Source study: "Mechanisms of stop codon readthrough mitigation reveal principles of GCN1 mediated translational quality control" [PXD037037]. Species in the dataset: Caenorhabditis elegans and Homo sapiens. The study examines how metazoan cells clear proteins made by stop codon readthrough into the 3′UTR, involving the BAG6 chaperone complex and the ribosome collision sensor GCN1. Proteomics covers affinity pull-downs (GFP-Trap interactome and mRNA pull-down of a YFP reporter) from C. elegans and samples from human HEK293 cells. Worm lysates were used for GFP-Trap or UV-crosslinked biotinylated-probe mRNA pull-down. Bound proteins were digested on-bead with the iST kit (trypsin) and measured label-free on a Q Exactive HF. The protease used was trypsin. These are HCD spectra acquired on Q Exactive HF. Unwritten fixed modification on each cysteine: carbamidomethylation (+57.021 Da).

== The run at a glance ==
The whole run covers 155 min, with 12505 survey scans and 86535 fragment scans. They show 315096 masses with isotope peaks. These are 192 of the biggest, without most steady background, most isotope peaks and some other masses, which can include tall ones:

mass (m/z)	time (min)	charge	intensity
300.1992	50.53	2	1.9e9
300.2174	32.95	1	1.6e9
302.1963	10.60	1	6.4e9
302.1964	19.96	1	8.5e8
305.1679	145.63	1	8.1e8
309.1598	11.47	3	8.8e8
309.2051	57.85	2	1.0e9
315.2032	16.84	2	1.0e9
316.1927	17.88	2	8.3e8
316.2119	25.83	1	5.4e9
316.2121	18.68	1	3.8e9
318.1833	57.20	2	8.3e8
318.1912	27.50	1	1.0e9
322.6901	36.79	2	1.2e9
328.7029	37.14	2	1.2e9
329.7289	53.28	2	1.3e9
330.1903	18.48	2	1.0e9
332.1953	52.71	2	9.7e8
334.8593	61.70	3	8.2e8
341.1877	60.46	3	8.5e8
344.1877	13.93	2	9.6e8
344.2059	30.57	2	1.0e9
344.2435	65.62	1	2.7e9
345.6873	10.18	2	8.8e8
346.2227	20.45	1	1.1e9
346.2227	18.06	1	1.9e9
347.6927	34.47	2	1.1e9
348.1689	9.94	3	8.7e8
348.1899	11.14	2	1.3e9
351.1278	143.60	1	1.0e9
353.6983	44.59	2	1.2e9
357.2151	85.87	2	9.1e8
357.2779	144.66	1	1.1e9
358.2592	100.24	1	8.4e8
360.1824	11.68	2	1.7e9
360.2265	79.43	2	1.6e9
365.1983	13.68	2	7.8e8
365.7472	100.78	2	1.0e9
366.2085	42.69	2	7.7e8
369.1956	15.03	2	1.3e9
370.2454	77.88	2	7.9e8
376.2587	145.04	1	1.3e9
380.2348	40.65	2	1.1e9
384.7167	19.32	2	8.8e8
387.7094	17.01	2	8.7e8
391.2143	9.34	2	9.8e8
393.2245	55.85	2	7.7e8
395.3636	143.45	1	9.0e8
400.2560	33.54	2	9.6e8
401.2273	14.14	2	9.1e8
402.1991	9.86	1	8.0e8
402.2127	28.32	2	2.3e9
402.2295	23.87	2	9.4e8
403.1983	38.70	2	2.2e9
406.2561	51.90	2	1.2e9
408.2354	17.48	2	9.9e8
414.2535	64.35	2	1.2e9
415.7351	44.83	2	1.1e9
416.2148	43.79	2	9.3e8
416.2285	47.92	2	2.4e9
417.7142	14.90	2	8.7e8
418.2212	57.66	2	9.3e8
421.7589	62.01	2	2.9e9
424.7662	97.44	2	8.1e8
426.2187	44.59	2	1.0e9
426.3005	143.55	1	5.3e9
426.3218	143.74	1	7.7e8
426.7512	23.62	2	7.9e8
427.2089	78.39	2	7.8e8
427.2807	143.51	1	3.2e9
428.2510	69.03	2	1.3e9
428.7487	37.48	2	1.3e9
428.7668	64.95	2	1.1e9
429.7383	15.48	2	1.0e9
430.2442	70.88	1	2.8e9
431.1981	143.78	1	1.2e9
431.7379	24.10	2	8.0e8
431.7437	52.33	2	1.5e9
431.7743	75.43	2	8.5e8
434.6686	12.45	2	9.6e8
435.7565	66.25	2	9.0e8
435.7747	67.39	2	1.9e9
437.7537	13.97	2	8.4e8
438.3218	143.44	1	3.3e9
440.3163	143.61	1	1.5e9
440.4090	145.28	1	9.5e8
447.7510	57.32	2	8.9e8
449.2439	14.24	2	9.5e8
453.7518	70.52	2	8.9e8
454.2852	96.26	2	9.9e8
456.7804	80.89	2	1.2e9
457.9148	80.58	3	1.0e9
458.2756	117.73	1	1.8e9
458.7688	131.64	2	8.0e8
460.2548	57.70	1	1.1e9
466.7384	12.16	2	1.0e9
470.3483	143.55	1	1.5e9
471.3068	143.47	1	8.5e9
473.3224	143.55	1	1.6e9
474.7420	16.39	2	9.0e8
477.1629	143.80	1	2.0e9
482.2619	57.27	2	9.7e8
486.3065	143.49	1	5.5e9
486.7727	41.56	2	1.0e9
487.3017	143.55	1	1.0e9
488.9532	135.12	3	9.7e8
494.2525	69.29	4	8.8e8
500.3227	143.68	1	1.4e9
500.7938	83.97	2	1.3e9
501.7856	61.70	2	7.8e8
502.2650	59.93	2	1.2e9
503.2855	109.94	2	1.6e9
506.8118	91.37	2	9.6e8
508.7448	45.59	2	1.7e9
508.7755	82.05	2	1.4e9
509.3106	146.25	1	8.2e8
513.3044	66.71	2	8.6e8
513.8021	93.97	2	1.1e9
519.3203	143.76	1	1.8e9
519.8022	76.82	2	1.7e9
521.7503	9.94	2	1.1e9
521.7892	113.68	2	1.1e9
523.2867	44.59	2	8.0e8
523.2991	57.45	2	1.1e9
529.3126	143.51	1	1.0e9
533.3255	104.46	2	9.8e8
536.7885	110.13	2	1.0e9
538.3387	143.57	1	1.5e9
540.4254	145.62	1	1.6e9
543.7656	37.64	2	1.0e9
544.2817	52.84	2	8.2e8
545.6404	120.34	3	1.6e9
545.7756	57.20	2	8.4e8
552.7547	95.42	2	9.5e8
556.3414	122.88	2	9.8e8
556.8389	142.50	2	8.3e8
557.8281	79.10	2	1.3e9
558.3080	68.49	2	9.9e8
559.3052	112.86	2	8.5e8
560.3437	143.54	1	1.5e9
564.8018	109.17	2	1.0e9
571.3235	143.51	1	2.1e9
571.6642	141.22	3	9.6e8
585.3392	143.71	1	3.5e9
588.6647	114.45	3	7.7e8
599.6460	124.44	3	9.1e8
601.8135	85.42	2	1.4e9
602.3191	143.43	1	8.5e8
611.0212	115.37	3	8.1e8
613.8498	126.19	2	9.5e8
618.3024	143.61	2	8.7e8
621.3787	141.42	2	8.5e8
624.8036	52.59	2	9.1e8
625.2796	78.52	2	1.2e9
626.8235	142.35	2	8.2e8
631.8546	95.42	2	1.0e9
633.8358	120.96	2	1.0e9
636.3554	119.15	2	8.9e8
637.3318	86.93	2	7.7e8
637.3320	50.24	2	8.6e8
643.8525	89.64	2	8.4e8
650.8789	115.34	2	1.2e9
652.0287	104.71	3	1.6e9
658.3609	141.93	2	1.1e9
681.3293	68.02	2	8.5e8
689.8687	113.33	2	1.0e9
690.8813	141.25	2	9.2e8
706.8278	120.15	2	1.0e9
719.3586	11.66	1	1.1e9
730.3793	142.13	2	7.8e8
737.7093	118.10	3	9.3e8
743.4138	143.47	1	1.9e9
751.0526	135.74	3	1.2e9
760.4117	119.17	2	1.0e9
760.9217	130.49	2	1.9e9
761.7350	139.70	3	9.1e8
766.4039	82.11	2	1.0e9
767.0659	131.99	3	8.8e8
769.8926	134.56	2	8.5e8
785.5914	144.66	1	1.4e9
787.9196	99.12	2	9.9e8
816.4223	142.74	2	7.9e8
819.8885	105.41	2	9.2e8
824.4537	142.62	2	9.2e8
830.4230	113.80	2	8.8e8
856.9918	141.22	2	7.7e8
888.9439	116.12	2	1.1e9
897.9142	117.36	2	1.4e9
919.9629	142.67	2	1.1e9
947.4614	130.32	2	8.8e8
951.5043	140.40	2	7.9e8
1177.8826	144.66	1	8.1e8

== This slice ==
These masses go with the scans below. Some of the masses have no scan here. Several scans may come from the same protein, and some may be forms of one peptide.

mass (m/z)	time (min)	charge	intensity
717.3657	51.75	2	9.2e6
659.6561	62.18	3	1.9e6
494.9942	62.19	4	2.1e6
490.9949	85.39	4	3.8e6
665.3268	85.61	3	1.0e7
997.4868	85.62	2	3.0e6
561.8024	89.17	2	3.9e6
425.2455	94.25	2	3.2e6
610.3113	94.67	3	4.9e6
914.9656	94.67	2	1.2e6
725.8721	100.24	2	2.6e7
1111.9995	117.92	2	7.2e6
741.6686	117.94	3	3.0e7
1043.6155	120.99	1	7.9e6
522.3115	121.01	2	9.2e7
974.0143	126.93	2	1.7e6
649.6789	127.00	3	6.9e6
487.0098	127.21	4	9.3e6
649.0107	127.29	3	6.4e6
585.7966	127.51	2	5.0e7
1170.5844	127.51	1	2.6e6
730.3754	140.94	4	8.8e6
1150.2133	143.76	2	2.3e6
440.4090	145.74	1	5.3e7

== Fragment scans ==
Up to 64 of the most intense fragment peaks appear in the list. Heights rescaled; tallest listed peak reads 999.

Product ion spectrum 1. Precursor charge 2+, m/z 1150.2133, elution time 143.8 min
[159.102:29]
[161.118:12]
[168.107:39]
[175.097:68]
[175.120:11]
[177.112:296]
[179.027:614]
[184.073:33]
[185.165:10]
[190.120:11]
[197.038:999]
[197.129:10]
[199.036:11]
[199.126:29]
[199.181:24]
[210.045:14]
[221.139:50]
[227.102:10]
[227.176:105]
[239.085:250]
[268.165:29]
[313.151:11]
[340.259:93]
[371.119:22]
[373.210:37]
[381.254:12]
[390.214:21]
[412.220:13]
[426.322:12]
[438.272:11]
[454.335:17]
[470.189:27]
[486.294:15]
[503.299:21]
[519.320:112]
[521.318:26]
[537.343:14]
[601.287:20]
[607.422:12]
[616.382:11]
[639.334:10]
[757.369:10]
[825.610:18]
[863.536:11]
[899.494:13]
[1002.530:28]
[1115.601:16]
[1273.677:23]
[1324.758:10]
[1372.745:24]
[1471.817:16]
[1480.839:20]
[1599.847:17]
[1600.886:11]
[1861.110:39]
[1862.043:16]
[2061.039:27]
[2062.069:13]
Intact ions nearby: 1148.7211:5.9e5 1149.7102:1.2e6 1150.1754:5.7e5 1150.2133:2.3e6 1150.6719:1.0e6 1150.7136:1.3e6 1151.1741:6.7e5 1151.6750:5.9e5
Sequence: LILVPVAIGVLAAAVWNLLPEK [0.80]
Identified fragments: a2 = 199.181 | b2 = 227.176 | b3 = 340.259 | y3 = 373.210 | y4 = 486.294 | y7 = 899.494 | y12 = 1324.758 | y14 = 1480.839 | y18 = 1861.110
Probable second peptide in the scan: DEGSVLVQVVSAIGEEAILGWK [z=2] - y3 = 390.214 | y4 = 503.299 | y5 = 616.382 | y9 = 1002.530 | y12 = 1273.677 | y13 = 1372.745 | y14 = 1471.817

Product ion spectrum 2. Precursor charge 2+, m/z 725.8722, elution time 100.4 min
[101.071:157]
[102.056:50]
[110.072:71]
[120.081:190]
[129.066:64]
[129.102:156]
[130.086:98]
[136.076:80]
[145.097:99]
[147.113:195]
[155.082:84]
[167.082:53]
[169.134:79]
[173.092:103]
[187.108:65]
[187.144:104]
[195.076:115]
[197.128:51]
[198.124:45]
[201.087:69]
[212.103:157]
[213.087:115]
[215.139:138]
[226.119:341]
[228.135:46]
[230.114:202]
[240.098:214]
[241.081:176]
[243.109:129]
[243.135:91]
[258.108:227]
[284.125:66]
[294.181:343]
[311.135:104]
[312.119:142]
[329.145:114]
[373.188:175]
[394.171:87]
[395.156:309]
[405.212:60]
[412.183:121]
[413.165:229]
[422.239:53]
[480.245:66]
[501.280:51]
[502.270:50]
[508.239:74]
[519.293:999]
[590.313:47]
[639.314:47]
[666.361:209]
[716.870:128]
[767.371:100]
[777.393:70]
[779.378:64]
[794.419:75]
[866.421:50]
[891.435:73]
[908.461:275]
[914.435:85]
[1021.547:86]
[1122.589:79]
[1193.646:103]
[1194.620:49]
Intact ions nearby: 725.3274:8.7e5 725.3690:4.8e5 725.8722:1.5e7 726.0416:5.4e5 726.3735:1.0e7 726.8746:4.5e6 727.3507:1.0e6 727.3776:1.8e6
Sequence: QEATINQFPQFK [0.99]
Identified fragments: a1 = 101.071 | imm. E = 102.056 | imm. F = 120.081 | y1-H2O = 129.102 | y1-NH3 = 130.086 | internal AT-CO = 145.097 | y1 = 147.113 | internal AT-H2O = 155.082 | internal AT = 173.092 | internal TI-CO = 187.144 | internal TI-H2O = 197.128 | internal PQ-CO = 198.124 | internal EA = 201.087 | internal TI = 215.139 | internal PQ = 226.119 | internal IN = 228.135 | a2 = 230.114 | b2-H2O = 240.098 | b2-NH3 = 241.081 | internal NQ = 243.109 | b2 = 258.108 | y2 = 294.181 | b3-H2O = 311.135 | b3-NH3 = 312.119 | b3 = 329.145 | internal QFP = 373.188 | y3-NH3 = 405.212 | b4-H2O = 412.183 | b4-NH3 = 413.165 | y3 = 422.239 | y4-H2O = 501.280 | y4-NH3 = 502.270 | y4 = 519.293 | b6-H2O = 639.314 | y5 = 666.361 | prec-H2O++ = 716.870 | b7-H2O = 767.371 | y6-NH3 = 777.393 | y6 = 794.419 | y7-NH3 = 891.435 | y7 = 908.461 | b8-H2O = 914.435 | y8 = 1021.547 | y9 = 1122.589

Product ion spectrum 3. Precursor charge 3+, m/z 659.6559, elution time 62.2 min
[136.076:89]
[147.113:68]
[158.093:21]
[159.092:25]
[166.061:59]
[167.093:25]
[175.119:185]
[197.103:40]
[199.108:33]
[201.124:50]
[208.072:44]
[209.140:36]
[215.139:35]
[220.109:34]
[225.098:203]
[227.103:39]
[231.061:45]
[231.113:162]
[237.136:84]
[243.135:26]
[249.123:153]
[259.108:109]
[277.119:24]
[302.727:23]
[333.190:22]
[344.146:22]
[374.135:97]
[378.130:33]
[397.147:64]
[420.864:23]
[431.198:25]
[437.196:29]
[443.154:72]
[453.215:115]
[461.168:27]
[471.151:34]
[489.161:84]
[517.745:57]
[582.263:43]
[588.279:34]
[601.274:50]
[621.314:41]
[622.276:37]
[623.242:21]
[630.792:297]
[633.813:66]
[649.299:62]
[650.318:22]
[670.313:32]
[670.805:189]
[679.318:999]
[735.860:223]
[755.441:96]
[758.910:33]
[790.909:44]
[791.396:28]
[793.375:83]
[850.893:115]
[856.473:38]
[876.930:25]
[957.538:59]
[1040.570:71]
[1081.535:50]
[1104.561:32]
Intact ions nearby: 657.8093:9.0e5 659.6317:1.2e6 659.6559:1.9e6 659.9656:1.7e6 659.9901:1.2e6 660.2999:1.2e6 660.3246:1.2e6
Sequence: SHGDPELHM[Oxidation]TTPQIIER [0.99]
Identified fragments: y1-NH3 = 158.093 | y1 = 175.119 | a2 = 197.103 | b2 = 225.098 | b4 = 397.147 | b8++ = 437.196 | y10++ = 621.314 | b6 = 623.242 | y6 = 755.441 | y13-CH4SO++ = 758.910 | y13++ = 790.909 | y15++ = 876.930 | y8 = 957.538 | y9-CH4SO = 1040.570

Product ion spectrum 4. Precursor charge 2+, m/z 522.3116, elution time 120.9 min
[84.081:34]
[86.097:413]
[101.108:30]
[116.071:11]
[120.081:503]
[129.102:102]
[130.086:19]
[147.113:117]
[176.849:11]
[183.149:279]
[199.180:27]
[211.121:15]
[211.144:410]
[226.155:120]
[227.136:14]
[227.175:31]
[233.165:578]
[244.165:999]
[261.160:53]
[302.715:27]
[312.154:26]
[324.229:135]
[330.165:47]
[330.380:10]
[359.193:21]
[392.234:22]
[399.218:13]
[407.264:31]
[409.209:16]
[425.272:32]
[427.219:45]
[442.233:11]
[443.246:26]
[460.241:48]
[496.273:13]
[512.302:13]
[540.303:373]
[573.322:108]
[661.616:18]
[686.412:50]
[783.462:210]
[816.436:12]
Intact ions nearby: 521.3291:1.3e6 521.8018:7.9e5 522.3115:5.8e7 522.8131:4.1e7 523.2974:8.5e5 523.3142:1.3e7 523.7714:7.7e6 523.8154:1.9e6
Sequence: FIPLLTDPK [0.99]
Identified fragments: imm. K-NH3 = 84.081 | imm. L/I = 86.097 | imm. K = 101.108 | imm. F = 120.081 | y1-H2O = 129.102 | y1-NH3 = 130.086 | y1 = 147.113 | internal IP-CO = 183.149 | internal LL-CO = 199.180 | internal IP = 211.144 | y2-H2O = 226.155 | y2-NH3 = 227.136 | internal LL = 227.175 | a2 = 233.165 | y2 = 244.165 | b2 = 261.160 | internal LTD-H2O = 312.154 | internal IPL = 324.229 | internal LTD = 330.165 | y3 = 359.193 | y7++ = 392.234 | internal LTDP = 427.219 | y4-H2O = 442.233 | y4 = 460.241 | internal PLLTD = 540.303 | y5 = 573.322 | y6 = 686.412 | y7 = 783.462

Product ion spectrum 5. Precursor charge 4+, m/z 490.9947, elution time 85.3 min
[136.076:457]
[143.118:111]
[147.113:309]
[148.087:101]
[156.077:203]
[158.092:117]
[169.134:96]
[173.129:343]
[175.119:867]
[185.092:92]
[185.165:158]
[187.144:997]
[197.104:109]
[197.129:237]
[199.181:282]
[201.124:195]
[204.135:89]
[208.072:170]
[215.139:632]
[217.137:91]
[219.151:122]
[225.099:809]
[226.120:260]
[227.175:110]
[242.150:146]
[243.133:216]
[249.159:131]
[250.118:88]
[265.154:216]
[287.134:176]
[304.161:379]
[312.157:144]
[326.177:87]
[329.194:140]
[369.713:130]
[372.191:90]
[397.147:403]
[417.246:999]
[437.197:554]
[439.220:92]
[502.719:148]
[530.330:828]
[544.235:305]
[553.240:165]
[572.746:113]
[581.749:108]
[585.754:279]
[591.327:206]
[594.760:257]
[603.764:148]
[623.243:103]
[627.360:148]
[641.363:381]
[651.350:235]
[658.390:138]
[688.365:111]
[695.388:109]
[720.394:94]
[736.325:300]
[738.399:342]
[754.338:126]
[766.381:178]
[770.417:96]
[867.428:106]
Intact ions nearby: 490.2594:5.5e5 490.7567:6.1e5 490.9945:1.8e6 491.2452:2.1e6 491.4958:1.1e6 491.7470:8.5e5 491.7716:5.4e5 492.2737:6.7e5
Compared with scan 3, this peptide measures about 16.00 Da lighter. Recurring here: scan 3's b2, b4, b6, b8++ and y1.
Sequence: SHGDPELHMTTPQIIER [0.99]
Identified fragments: y1-NH3 = 158.092 | y1 = 175.119 | a2 = 197.104 | internal II-CO = 199.181 | internal EL-CO = 215.139 | b2 = 225.099 | internal PQ = 226.120 | internal II = 227.175 | internal QI = 242.150 | internal EL = 243.133 | y2-NH3 = 287.134 | y2 = 304.161 | y6-NH3++ = 369.713 | b4 = 397.147 | y3 = 417.246 | b8++ = 437.197 | b9++ = 502.719 | y4 = 530.330 | b10-H2O++ = 544.235 | b10++ = 553.240 | b11-H2O++ = 594.760 | b11++ = 603.764 | b6 = 623.243 | y5-NH3 = 641.363 | y5 = 658.390 | b7 = 736.325

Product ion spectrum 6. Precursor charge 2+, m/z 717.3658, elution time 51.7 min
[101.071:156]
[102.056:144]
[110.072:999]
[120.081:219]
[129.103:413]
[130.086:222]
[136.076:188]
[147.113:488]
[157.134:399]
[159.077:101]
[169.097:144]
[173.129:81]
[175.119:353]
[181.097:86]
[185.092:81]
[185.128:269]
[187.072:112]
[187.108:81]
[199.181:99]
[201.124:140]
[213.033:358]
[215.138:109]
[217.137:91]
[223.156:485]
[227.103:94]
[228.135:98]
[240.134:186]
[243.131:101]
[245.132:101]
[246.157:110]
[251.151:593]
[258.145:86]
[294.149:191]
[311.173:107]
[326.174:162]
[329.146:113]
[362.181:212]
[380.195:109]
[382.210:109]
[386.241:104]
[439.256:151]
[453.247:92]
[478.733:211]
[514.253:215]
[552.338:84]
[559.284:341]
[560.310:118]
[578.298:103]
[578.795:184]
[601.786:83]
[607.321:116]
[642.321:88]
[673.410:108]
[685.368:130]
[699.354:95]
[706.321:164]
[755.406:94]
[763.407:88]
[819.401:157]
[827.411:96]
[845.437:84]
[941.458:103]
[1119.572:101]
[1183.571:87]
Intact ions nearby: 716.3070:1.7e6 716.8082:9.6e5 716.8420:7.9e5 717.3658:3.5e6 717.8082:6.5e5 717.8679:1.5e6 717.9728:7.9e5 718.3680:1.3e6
Sequence: HLEINPDHAIM[Oxidation]K [0.99]
Identified fragments: imm. E = 102.056 | imm. H = 110.072 | y1-H2O = 129.103 | y1-NH3 = 130.086 | y1 = 147.113 | a2 = 223.156 | b2 = 251.151 | y2 = 294.149 | b3-H2O = 362.181 | b3 = 380.195 | b8++ = 478.733 | b9++ = 514.253 | b5 = 607.321 | prec-CH4SO++ = 685.368 | y7-CH4SO = 763.407 | b7 = 819.401 | y7 = 827.411 | y8 = 941.458 | y10 = 1183.571

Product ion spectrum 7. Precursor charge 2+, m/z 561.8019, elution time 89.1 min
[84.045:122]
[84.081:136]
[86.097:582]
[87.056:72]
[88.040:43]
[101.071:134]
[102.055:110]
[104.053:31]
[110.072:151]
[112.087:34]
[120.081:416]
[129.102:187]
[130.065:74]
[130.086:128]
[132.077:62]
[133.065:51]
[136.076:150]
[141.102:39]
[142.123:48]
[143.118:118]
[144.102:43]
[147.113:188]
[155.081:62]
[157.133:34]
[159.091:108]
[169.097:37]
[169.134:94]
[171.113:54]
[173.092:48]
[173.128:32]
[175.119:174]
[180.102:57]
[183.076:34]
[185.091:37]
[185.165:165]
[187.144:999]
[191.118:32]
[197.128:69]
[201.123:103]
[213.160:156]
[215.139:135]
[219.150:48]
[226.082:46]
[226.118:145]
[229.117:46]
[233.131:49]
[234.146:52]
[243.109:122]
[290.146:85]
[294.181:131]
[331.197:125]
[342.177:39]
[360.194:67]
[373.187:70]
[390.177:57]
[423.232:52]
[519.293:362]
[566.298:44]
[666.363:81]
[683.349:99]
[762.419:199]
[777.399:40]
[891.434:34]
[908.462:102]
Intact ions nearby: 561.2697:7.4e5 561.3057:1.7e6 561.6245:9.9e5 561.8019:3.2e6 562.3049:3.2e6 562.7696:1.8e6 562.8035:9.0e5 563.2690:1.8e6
Compared with scan 2, this peptide measures about 328.14 Da lighter. Shared peaks include scan 2's y1, y2, y4, y5 and y7.
Sequence: TINQFPQFK [0.99]
Identified fragments: imm. Q-NH3 = 84.045 | imm. K-NH3 = 84.081 | imm. L/I = 86.097 | imm. N = 87.056 | imm. Q = 101.071 | imm. F = 120.081 | y1-H2O = 129.102 | y1-NH3 = 130.086 | y1 = 147.113 | a2 = 187.144 | b2-H2O = 197.128 | b2 = 215.139 | internal PQ = 226.118 | internal NQ = 243.109 | y2 = 294.181 | internal QFP = 373.187 | internal NQF = 390.177 | y4 = 519.293 | y5 = 666.363 | b6-H2O = 683.349 | y6-NH3 = 777.399 | y7-NH3 = 891.434 | y7 = 908.462

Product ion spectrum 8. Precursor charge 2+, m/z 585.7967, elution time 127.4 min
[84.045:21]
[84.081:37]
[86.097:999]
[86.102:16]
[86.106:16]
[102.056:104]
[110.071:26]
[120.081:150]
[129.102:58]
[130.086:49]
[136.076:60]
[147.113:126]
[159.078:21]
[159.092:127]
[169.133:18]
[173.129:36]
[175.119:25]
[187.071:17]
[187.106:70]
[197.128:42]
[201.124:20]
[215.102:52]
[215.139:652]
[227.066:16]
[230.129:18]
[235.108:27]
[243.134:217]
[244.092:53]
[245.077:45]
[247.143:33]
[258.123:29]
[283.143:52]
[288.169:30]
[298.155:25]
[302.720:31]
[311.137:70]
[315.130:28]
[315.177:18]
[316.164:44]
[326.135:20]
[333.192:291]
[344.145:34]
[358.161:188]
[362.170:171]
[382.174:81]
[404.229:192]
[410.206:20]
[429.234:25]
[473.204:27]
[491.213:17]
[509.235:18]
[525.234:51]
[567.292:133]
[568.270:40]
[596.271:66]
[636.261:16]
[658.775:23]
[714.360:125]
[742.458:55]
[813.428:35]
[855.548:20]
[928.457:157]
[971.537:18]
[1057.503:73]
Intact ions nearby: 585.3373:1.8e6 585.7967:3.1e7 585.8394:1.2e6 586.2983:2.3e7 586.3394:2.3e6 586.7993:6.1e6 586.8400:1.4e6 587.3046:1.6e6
Sequence: LEDVFYAWK [0.99]
Identified fragments: imm. E-H2O = 84.045 | imm. K-NH3 = 84.081 | imm. L/I = 86.097 | imm. E = 102.056 | imm. F = 120.081 | y1-H2O = 129.102 | y1-NH3 = 130.086 | imm. Y = 136.076 | y1 = 147.113 | imm. W = 159.092 | internal DV-CO = 187.106 | internal DV = 215.102 | a2 = 215.139 | internal ED-H2O = 227.066 | internal AW-CO = 230.129 | internal YA = 235.108 | b2 = 243.134 | internal ED = 245.077 | internal VF = 247.143 | internal AW = 258.123 | internal FY-CO = 283.143 | internal FY = 311.137 | y2-NH3 = 316.164 | internal EDV-H2O = 326.135 | y2 = 333.192 | internal EDV = 344.145 | b3 = 358.161 | internal DVF = 362.170 | internal FYA = 382.174 | y3 = 404.229 | internal VFY = 410.206 | internal EDVF = 491.213 | internal DVFY = 525.234 | y4 = 567.292 | y5 = 714.360 | y6 = 813.428 | y7 = 928.457 | y8 = 1057.503

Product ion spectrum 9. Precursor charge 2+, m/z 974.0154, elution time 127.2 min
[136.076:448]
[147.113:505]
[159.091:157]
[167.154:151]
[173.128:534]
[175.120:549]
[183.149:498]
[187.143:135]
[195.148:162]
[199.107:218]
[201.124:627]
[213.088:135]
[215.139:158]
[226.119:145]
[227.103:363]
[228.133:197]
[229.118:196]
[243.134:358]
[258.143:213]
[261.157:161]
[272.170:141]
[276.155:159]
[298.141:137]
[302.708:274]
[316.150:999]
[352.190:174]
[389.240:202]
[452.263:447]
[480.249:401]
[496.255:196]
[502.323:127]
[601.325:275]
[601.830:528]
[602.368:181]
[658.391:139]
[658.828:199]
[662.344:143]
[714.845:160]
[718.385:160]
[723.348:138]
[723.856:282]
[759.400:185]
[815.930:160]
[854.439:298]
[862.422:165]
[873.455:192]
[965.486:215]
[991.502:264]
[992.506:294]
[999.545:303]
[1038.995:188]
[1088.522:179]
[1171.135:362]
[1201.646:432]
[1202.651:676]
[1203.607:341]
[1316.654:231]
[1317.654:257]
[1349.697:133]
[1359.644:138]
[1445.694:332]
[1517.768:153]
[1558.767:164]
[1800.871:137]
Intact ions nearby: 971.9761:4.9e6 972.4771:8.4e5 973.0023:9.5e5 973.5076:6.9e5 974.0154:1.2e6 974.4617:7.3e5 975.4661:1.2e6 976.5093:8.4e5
Sequence: SIDISLDPLHHDNLSIR at M+2 [0.99]
Identified fragments: a2 = 173.128 | y1 = 175.120 | b2 = 201.124 | b3-H2O = 298.141 | b3 = 316.150 | y8++ = 496.255 | y10++ = 601.325 | y10++ isotope = 601.830 | y5 = 602.368 | y11++ = 658.828 | y7 = 854.439 | y8 = 991.502 | y8 isotope = 992.506 | y10 = 1201.646 | y10 isotope = 1202.651 | y11 = 1316.654 | y11 isotope = 1317.654

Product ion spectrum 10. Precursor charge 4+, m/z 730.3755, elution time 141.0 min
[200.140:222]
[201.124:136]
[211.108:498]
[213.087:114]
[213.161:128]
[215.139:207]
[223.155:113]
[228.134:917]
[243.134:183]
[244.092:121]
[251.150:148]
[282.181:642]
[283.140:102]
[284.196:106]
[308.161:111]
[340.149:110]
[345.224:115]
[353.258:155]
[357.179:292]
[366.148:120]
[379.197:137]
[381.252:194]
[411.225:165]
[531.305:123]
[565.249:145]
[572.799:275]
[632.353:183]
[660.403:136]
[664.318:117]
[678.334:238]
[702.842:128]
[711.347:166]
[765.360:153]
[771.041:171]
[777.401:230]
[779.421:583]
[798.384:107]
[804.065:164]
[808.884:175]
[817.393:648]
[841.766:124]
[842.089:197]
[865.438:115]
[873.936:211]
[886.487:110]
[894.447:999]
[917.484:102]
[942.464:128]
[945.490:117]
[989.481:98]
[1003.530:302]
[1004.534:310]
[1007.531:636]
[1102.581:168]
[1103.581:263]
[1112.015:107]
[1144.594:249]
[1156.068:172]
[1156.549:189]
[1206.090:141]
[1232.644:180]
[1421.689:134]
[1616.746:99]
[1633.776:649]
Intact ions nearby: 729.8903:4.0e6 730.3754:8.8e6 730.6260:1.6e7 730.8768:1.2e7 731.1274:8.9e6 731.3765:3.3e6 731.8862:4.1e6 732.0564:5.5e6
Sequence: LNPAIVAQNNHLPDYNHLDFTWGLR [0.99]
Identified fragments: a2 = 200.140 | b2-NH3 = 211.108 | internal PD = 213.087 | internal IV = 213.161 | internal HL-CO = 223.155 | b2 = 228.134 | internal HL = 251.150 | internal PAI = 282.181 | internal NPA = 283.140 | internal AIV = 284.196 | b3-NH3 = 308.161 | y3 = 345.224 | b4-NH3 = 379.197 | internal PAIV = 381.252 | y4 = 531.305 | y9++ = 572.799 | y5 = 632.353 | y11-NH3++ = 702.842 | y11++ = 711.347 | y19+++ = 771.041 | y6 = 779.421 | y20+++ = 804.065 | y13-NH3++ = 808.884 | y13++ = 817.393 | y21+++ = 841.766 | y22+++ = 865.438 | y14++ = 873.936 | y7 = 894.447 | y15++ = 942.464 | y8 = 1007.531 | y18-NH3++ = 1112.015 | y9 = 1144.594 | y19++ = 1156.068 | y11 = 1421.689 | y13-NH3 = 1616.746 | y13 = 1633.776

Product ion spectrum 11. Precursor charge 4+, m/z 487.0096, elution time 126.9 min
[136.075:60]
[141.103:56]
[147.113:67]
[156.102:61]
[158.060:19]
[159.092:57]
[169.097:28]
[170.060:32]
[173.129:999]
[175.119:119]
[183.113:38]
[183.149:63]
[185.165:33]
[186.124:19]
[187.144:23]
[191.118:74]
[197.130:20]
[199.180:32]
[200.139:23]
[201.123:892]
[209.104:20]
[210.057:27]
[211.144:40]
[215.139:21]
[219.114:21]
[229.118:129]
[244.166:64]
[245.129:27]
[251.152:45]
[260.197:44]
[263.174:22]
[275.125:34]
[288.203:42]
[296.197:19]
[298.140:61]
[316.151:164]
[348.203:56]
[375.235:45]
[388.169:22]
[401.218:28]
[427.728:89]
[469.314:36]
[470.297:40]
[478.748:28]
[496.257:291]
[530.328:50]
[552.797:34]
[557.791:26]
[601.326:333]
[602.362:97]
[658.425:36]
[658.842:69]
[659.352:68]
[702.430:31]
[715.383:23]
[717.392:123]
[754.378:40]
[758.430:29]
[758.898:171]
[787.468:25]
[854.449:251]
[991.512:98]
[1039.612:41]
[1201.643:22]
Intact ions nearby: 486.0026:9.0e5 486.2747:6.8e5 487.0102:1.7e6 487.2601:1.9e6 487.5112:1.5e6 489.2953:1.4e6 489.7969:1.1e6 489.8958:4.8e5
Sequence: SIDISLDPLHHDNLSIR [0.99]
Identified fragments: a2 = 173.129 | y1 = 175.119 | b2-H2O = 183.113 | internal PL-CO = 183.149 | b2 = 201.123 | internal PL = 211.144 | internal ID = 229.118 | internal LH = 251.152 | internal HH = 275.125 | y2 = 288.203 | b3-H2O = 298.140 | b3 = 316.151 | internal PLH = 348.203 | y3 = 375.235 | y10+++ = 401.218 | y7++ = 427.728 | y8++ = 496.257 | y9++ = 552.797 | y10++ = 601.326 | y5 = 602.362 | y11++ = 658.842 | y12++ = 715.383 | y6 = 717.392 | y13++ = 758.898 | y7 = 854.449 | y8 = 991.512 | y10 = 1201.643

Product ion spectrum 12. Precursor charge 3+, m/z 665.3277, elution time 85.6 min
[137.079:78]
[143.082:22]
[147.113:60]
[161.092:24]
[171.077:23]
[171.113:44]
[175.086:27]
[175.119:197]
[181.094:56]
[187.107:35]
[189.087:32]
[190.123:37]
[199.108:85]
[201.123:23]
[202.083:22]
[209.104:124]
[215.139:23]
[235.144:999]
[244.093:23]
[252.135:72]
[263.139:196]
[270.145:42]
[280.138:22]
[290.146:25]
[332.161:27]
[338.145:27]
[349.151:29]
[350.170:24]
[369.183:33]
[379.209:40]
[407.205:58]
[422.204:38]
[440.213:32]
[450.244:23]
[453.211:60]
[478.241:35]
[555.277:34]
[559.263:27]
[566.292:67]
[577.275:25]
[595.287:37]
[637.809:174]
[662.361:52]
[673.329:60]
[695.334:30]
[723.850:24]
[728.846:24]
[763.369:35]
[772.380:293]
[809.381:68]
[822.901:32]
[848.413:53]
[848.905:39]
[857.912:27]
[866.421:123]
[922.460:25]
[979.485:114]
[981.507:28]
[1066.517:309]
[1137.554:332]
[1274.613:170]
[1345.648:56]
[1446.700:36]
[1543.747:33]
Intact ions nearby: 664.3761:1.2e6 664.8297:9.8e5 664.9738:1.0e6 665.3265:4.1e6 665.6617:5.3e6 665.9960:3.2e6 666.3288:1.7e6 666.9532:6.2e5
Sequence: YVSTPTAHASGLNELYDR [0.99]
Identified fragments: internal ST-CO = 161.092 | internal ST-H2O = 171.077 | internal GL = 171.113 | y1 = 175.119 | internal VS = 187.107 | internal ST = 189.087 | internal TP = 199.108 | internal AH = 209.104 | a2 = 235.144 | internal NE = 244.093 | internal PTA-H2O = 252.135 | b2 = 263.139 | internal PTA = 270.145 | y2 = 290.146 | b3-H2O = 332.161 | b3 = 350.170 | internal PTAH = 407.205 | y3 = 453.211 | internal PTAHA = 478.241 | y4 = 566.292 | y11++ = 637.809 | y12++ = 673.329 | y5 = 695.334 | y13++ = 723.850 | y14-H2O++ = 763.369 | y14++ = 772.380 | y6 = 809.381 | y15++ = 822.901 | y16-NH3++ = 857.912 | y16++ = 866.421 | y7 = 922.460 | y8 = 979.485 | y9 = 1066.517 | y10 = 1137.554 | y11 = 1274.613 | y12 = 1345.648 | y13 = 1446.700 | y14 = 1543.747

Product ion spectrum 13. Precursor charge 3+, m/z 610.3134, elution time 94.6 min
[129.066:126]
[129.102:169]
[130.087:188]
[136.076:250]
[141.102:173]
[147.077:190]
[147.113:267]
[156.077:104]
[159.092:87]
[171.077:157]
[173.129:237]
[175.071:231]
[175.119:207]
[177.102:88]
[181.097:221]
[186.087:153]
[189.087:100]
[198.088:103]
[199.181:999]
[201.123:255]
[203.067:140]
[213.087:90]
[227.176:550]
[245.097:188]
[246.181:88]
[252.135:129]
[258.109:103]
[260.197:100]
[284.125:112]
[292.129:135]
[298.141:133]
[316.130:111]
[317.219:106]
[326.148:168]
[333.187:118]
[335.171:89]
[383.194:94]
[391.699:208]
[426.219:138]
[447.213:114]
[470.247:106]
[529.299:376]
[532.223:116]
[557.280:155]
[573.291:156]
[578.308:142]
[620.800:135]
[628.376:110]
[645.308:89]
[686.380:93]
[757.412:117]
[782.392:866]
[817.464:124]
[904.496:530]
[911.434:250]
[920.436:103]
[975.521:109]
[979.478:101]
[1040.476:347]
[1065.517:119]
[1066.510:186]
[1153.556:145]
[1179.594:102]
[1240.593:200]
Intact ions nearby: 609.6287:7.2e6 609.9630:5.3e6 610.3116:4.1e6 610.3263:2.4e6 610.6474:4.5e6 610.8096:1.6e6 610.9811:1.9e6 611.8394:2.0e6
Sequence: LLASGFSLEEPQSHASR [0.99]
Identified fragments: y1 = 175.119 | a2 = 199.181 | b2 = 227.176 | internal SGF = 292.129 | y3 = 333.187 | y7++ = 391.699 | y8-H2O++ = 447.213 | y4 = 470.247 | y5 = 557.280 | y11++ = 620.800 | y7 = 782.392 | y8 = 911.434 | y9 = 1040.476 | y10 = 1153.556 | y11 = 1240.593

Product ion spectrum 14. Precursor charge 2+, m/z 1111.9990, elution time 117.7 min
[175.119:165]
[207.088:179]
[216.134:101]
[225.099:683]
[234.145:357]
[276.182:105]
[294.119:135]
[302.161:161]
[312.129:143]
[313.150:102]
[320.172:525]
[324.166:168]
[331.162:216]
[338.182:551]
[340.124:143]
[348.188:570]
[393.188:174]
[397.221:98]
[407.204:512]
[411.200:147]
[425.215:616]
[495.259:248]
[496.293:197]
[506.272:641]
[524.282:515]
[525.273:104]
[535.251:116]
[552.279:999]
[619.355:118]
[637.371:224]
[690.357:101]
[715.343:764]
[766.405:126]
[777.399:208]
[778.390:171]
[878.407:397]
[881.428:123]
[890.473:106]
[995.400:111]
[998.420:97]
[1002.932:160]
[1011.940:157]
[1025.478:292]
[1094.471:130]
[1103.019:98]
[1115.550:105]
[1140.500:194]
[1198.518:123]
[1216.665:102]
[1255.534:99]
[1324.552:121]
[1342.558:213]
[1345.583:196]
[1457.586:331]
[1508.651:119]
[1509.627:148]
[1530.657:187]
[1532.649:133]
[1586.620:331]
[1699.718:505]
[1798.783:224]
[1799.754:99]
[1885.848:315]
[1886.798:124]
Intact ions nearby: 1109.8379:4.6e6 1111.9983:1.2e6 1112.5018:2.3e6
Sequence: ISHSVLEDSDDFYYGFNSK [0.99]
Identified fragments: internal SH-H2O = 207.088 | y2-H2O = 216.134 | internal SH = 225.099 | y2 = 234.145 | internal SHS-H2O = 294.119 | internal SHS = 312.129 | b3-H2O = 320.172 | internal HSV = 324.166 | y3-NH3 = 331.162 | b3 = 338.182 | y3 = 348.188 | a4 = 397.221 | b4-H2O = 407.204 | internal SHSV = 411.200 | b4 = 425.215 | y4 = 495.259 | b5-H2O = 506.272 | b5 = 524.282 | y5-NH3 = 535.251 | y5 = 552.279 | b6-H2O = 619.355 | b6 = 637.371 | y6 = 715.343 | b7 = 766.405 | y7 = 878.407 | b8 = 881.428 | y17-H2O++ = 1002.932 | y17++ = 1011.940 | y8 = 1025.478 | y9 = 1140.500 | b11 = 1198.518 | y10 = 1255.534 | y11-H2O = 1324.552 | y11 = 1342.558 | b12 = 1345.583 | y12 = 1457.586 | b13 = 1508.651 | y13 = 1586.620 | y14 = 1699.718 | y15 = 1798.783

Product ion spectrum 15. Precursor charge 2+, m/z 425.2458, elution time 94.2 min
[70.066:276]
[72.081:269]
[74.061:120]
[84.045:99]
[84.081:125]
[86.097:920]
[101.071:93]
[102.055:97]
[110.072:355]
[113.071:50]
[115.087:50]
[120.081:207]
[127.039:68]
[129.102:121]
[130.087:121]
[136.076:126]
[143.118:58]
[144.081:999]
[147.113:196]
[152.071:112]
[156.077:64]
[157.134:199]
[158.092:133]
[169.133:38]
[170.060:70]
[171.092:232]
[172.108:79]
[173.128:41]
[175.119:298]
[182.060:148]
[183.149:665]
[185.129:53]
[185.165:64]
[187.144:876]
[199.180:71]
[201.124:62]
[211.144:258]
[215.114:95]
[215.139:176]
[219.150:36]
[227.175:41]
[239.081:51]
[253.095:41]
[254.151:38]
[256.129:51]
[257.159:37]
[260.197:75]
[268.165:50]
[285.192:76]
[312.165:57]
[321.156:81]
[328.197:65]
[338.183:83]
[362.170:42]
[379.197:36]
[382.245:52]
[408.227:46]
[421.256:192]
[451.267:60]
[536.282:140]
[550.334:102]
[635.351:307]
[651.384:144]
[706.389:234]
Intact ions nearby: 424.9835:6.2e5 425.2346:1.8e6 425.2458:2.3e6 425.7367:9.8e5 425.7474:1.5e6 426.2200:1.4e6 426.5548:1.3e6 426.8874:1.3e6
Sequence: TLVDFVR [0.95]
Identified fragments: imm. V = 72.081 | a1 = 74.061 | imm. L/I = 86.097 | imm. F = 120.081 | y1-NH3 = 158.092 | y1 = 175.119 | a2 = 187.144 | b2 = 215.139 | y2-NH3 = 257.159 | internal VDF = 362.170 | y3 = 421.256 | y4 = 536.282 | y5 = 635.351

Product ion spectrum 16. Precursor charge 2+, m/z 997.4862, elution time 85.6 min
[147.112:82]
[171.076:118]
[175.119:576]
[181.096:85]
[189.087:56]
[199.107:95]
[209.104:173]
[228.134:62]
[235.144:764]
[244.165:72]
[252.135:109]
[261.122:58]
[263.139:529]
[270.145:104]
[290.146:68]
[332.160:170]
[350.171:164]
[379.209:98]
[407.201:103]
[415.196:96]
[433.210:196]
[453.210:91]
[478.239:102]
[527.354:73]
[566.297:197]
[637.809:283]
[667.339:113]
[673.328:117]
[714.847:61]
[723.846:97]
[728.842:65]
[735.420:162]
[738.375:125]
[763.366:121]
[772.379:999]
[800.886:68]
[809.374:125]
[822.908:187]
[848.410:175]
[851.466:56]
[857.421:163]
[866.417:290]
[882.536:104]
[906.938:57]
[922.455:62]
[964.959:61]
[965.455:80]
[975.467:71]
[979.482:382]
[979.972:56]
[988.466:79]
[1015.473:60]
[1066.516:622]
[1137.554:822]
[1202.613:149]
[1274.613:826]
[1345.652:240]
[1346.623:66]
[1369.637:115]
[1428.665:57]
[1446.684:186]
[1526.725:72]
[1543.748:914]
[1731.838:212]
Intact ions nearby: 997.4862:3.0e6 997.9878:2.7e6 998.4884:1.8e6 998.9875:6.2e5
Same neutral mass as scan 12, at another charge and at about the same time. The peaks in common include scan 12's y12, y12++, y13, y13++, y14, y14++, y15++ and y16++.
Sequence: YVSTPTAHASGLNELYDR [0.99]
Identified fragments: internal ST-H2O = 171.076 | y1 = 175.119 | internal TP-H2O = 181.096 | internal ST = 189.087 | internal TP = 199.107 | internal AH = 209.104 | internal LN = 228.134 | a2 = 235.144 | internal PTA-H2O = 252.135 | b2 = 263.139 | internal PTA = 270.145 | y2 = 290.146 | b3-H2O = 332.160 | b3 = 350.171 | internal PTAH = 407.201 | b4-H2O = 433.210 | y3 = 453.210 | internal PTAHA = 478.239 | y4 = 566.297 | y11++ = 637.809 | y12++ = 673.328 | b14++ = 714.847 | y13++ = 723.846 | y14-H2O++ = 763.366 | y14++ = 772.379 | y6 = 809.374 | y15++ = 822.908 | b8 = 857.421 | y16++ = 866.417 | y17-H2O++ = 906.938 | y7 = 922.455 | y8 = 979.482 | prec-H2O++ = 988.466 | b10 = 1015.473 | y9 = 1066.516 | y10 = 1137.554 | y11 = 1274.613 | y12 = 1345.652 | b14 = 1428.665 | y13 = 1446.684 | y14-NH3 = 1526.725 | y14 = 1543.748 | y16 = 1731.838

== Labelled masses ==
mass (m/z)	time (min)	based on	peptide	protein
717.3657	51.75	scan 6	HLEINPDHAIM[Oxidation]K	hsp-90
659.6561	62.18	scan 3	SHGDPELHM[Oxidation]TTPQIIER	lipl-5
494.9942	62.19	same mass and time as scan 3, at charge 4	SHGDPELHM[Oxidation]TTPQIIER	lipl-5
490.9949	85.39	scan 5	SHGDPELHMTTPQIIER	lipl-5
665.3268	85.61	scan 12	YVSTPTAHASGLNELYDR	Epoxide hydrolase (Q23068)
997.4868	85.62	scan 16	YVSTPTAHASGLNELYDR	Epoxide hydrolase (Q23068)
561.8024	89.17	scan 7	TINQFPQFK	Epoxide hydrolase (Q23068)
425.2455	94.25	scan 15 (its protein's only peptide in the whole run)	TLVDFVR	ssna-1 (rests on one peptide)
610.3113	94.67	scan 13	LLASGFSLEEPQSHASR	hsp-90
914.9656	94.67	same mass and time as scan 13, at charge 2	LLASGFSLEEPQSHASR	hsp-90
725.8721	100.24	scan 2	QEATINQFPQFK	Epoxide hydrolase (Q23068)
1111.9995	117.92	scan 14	ISHSVLEDSDDFYYGFNSK	Epoxide hydrolase (Q23068)
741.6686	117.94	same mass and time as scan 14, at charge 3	ISHSVLEDSDDFYYGFNSK	Epoxide hydrolase (Q23068)
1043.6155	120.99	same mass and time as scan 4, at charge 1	FIPLLTDPK	Epoxide hydrolase (Q23068)
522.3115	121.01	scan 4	FIPLLTDPK	Epoxide hydrolase (Q23068)
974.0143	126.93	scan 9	SIDISLDPLHHDNLSIR at M+2	mrpl-53
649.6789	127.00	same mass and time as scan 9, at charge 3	SIDISLDPLHHDNLSIR at M+2	mrpl-53
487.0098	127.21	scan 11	SIDISLDPLHHDNLSIR	mrpl-53
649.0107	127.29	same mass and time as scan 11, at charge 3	SIDISLDPLHHDNLSIR	mrpl-53
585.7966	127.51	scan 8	LEDVFYAWK	C29H12.2
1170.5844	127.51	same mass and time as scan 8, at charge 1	LEDVFYAWK	C29H12.2
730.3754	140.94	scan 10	LNPAIVAQNNHLPDYNHLDFTWGLR	lipl-5
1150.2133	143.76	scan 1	LILVPVAIGVLAAAVWNLLPEK (uncertain)	Epoxide hydrolase (Q23068), if the peptide is right
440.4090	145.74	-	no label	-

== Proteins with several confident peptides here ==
- Scans 2, 4, 7, 12, 14 and 16: 5 peptides of Epoxide hydrolase (CELE_W01A11.1, Q23068). These scans cover residues 73-91, 109-120, 161-169 and 391-408 of its 452 residues. Scan 1 may belong here too.
- Scans 3, 5 and 10: 2 peptides of Lipase lipl-5 (lipl-5, O61866). These scans cover residues 19-35 and 359-383 of its 403 residues.
- Scans 6 and 13: 2 peptides of Heat shock protein 90 (hsp-90, Q18688). These scans cover residues 603-614 and 641-657 of its 702 residues.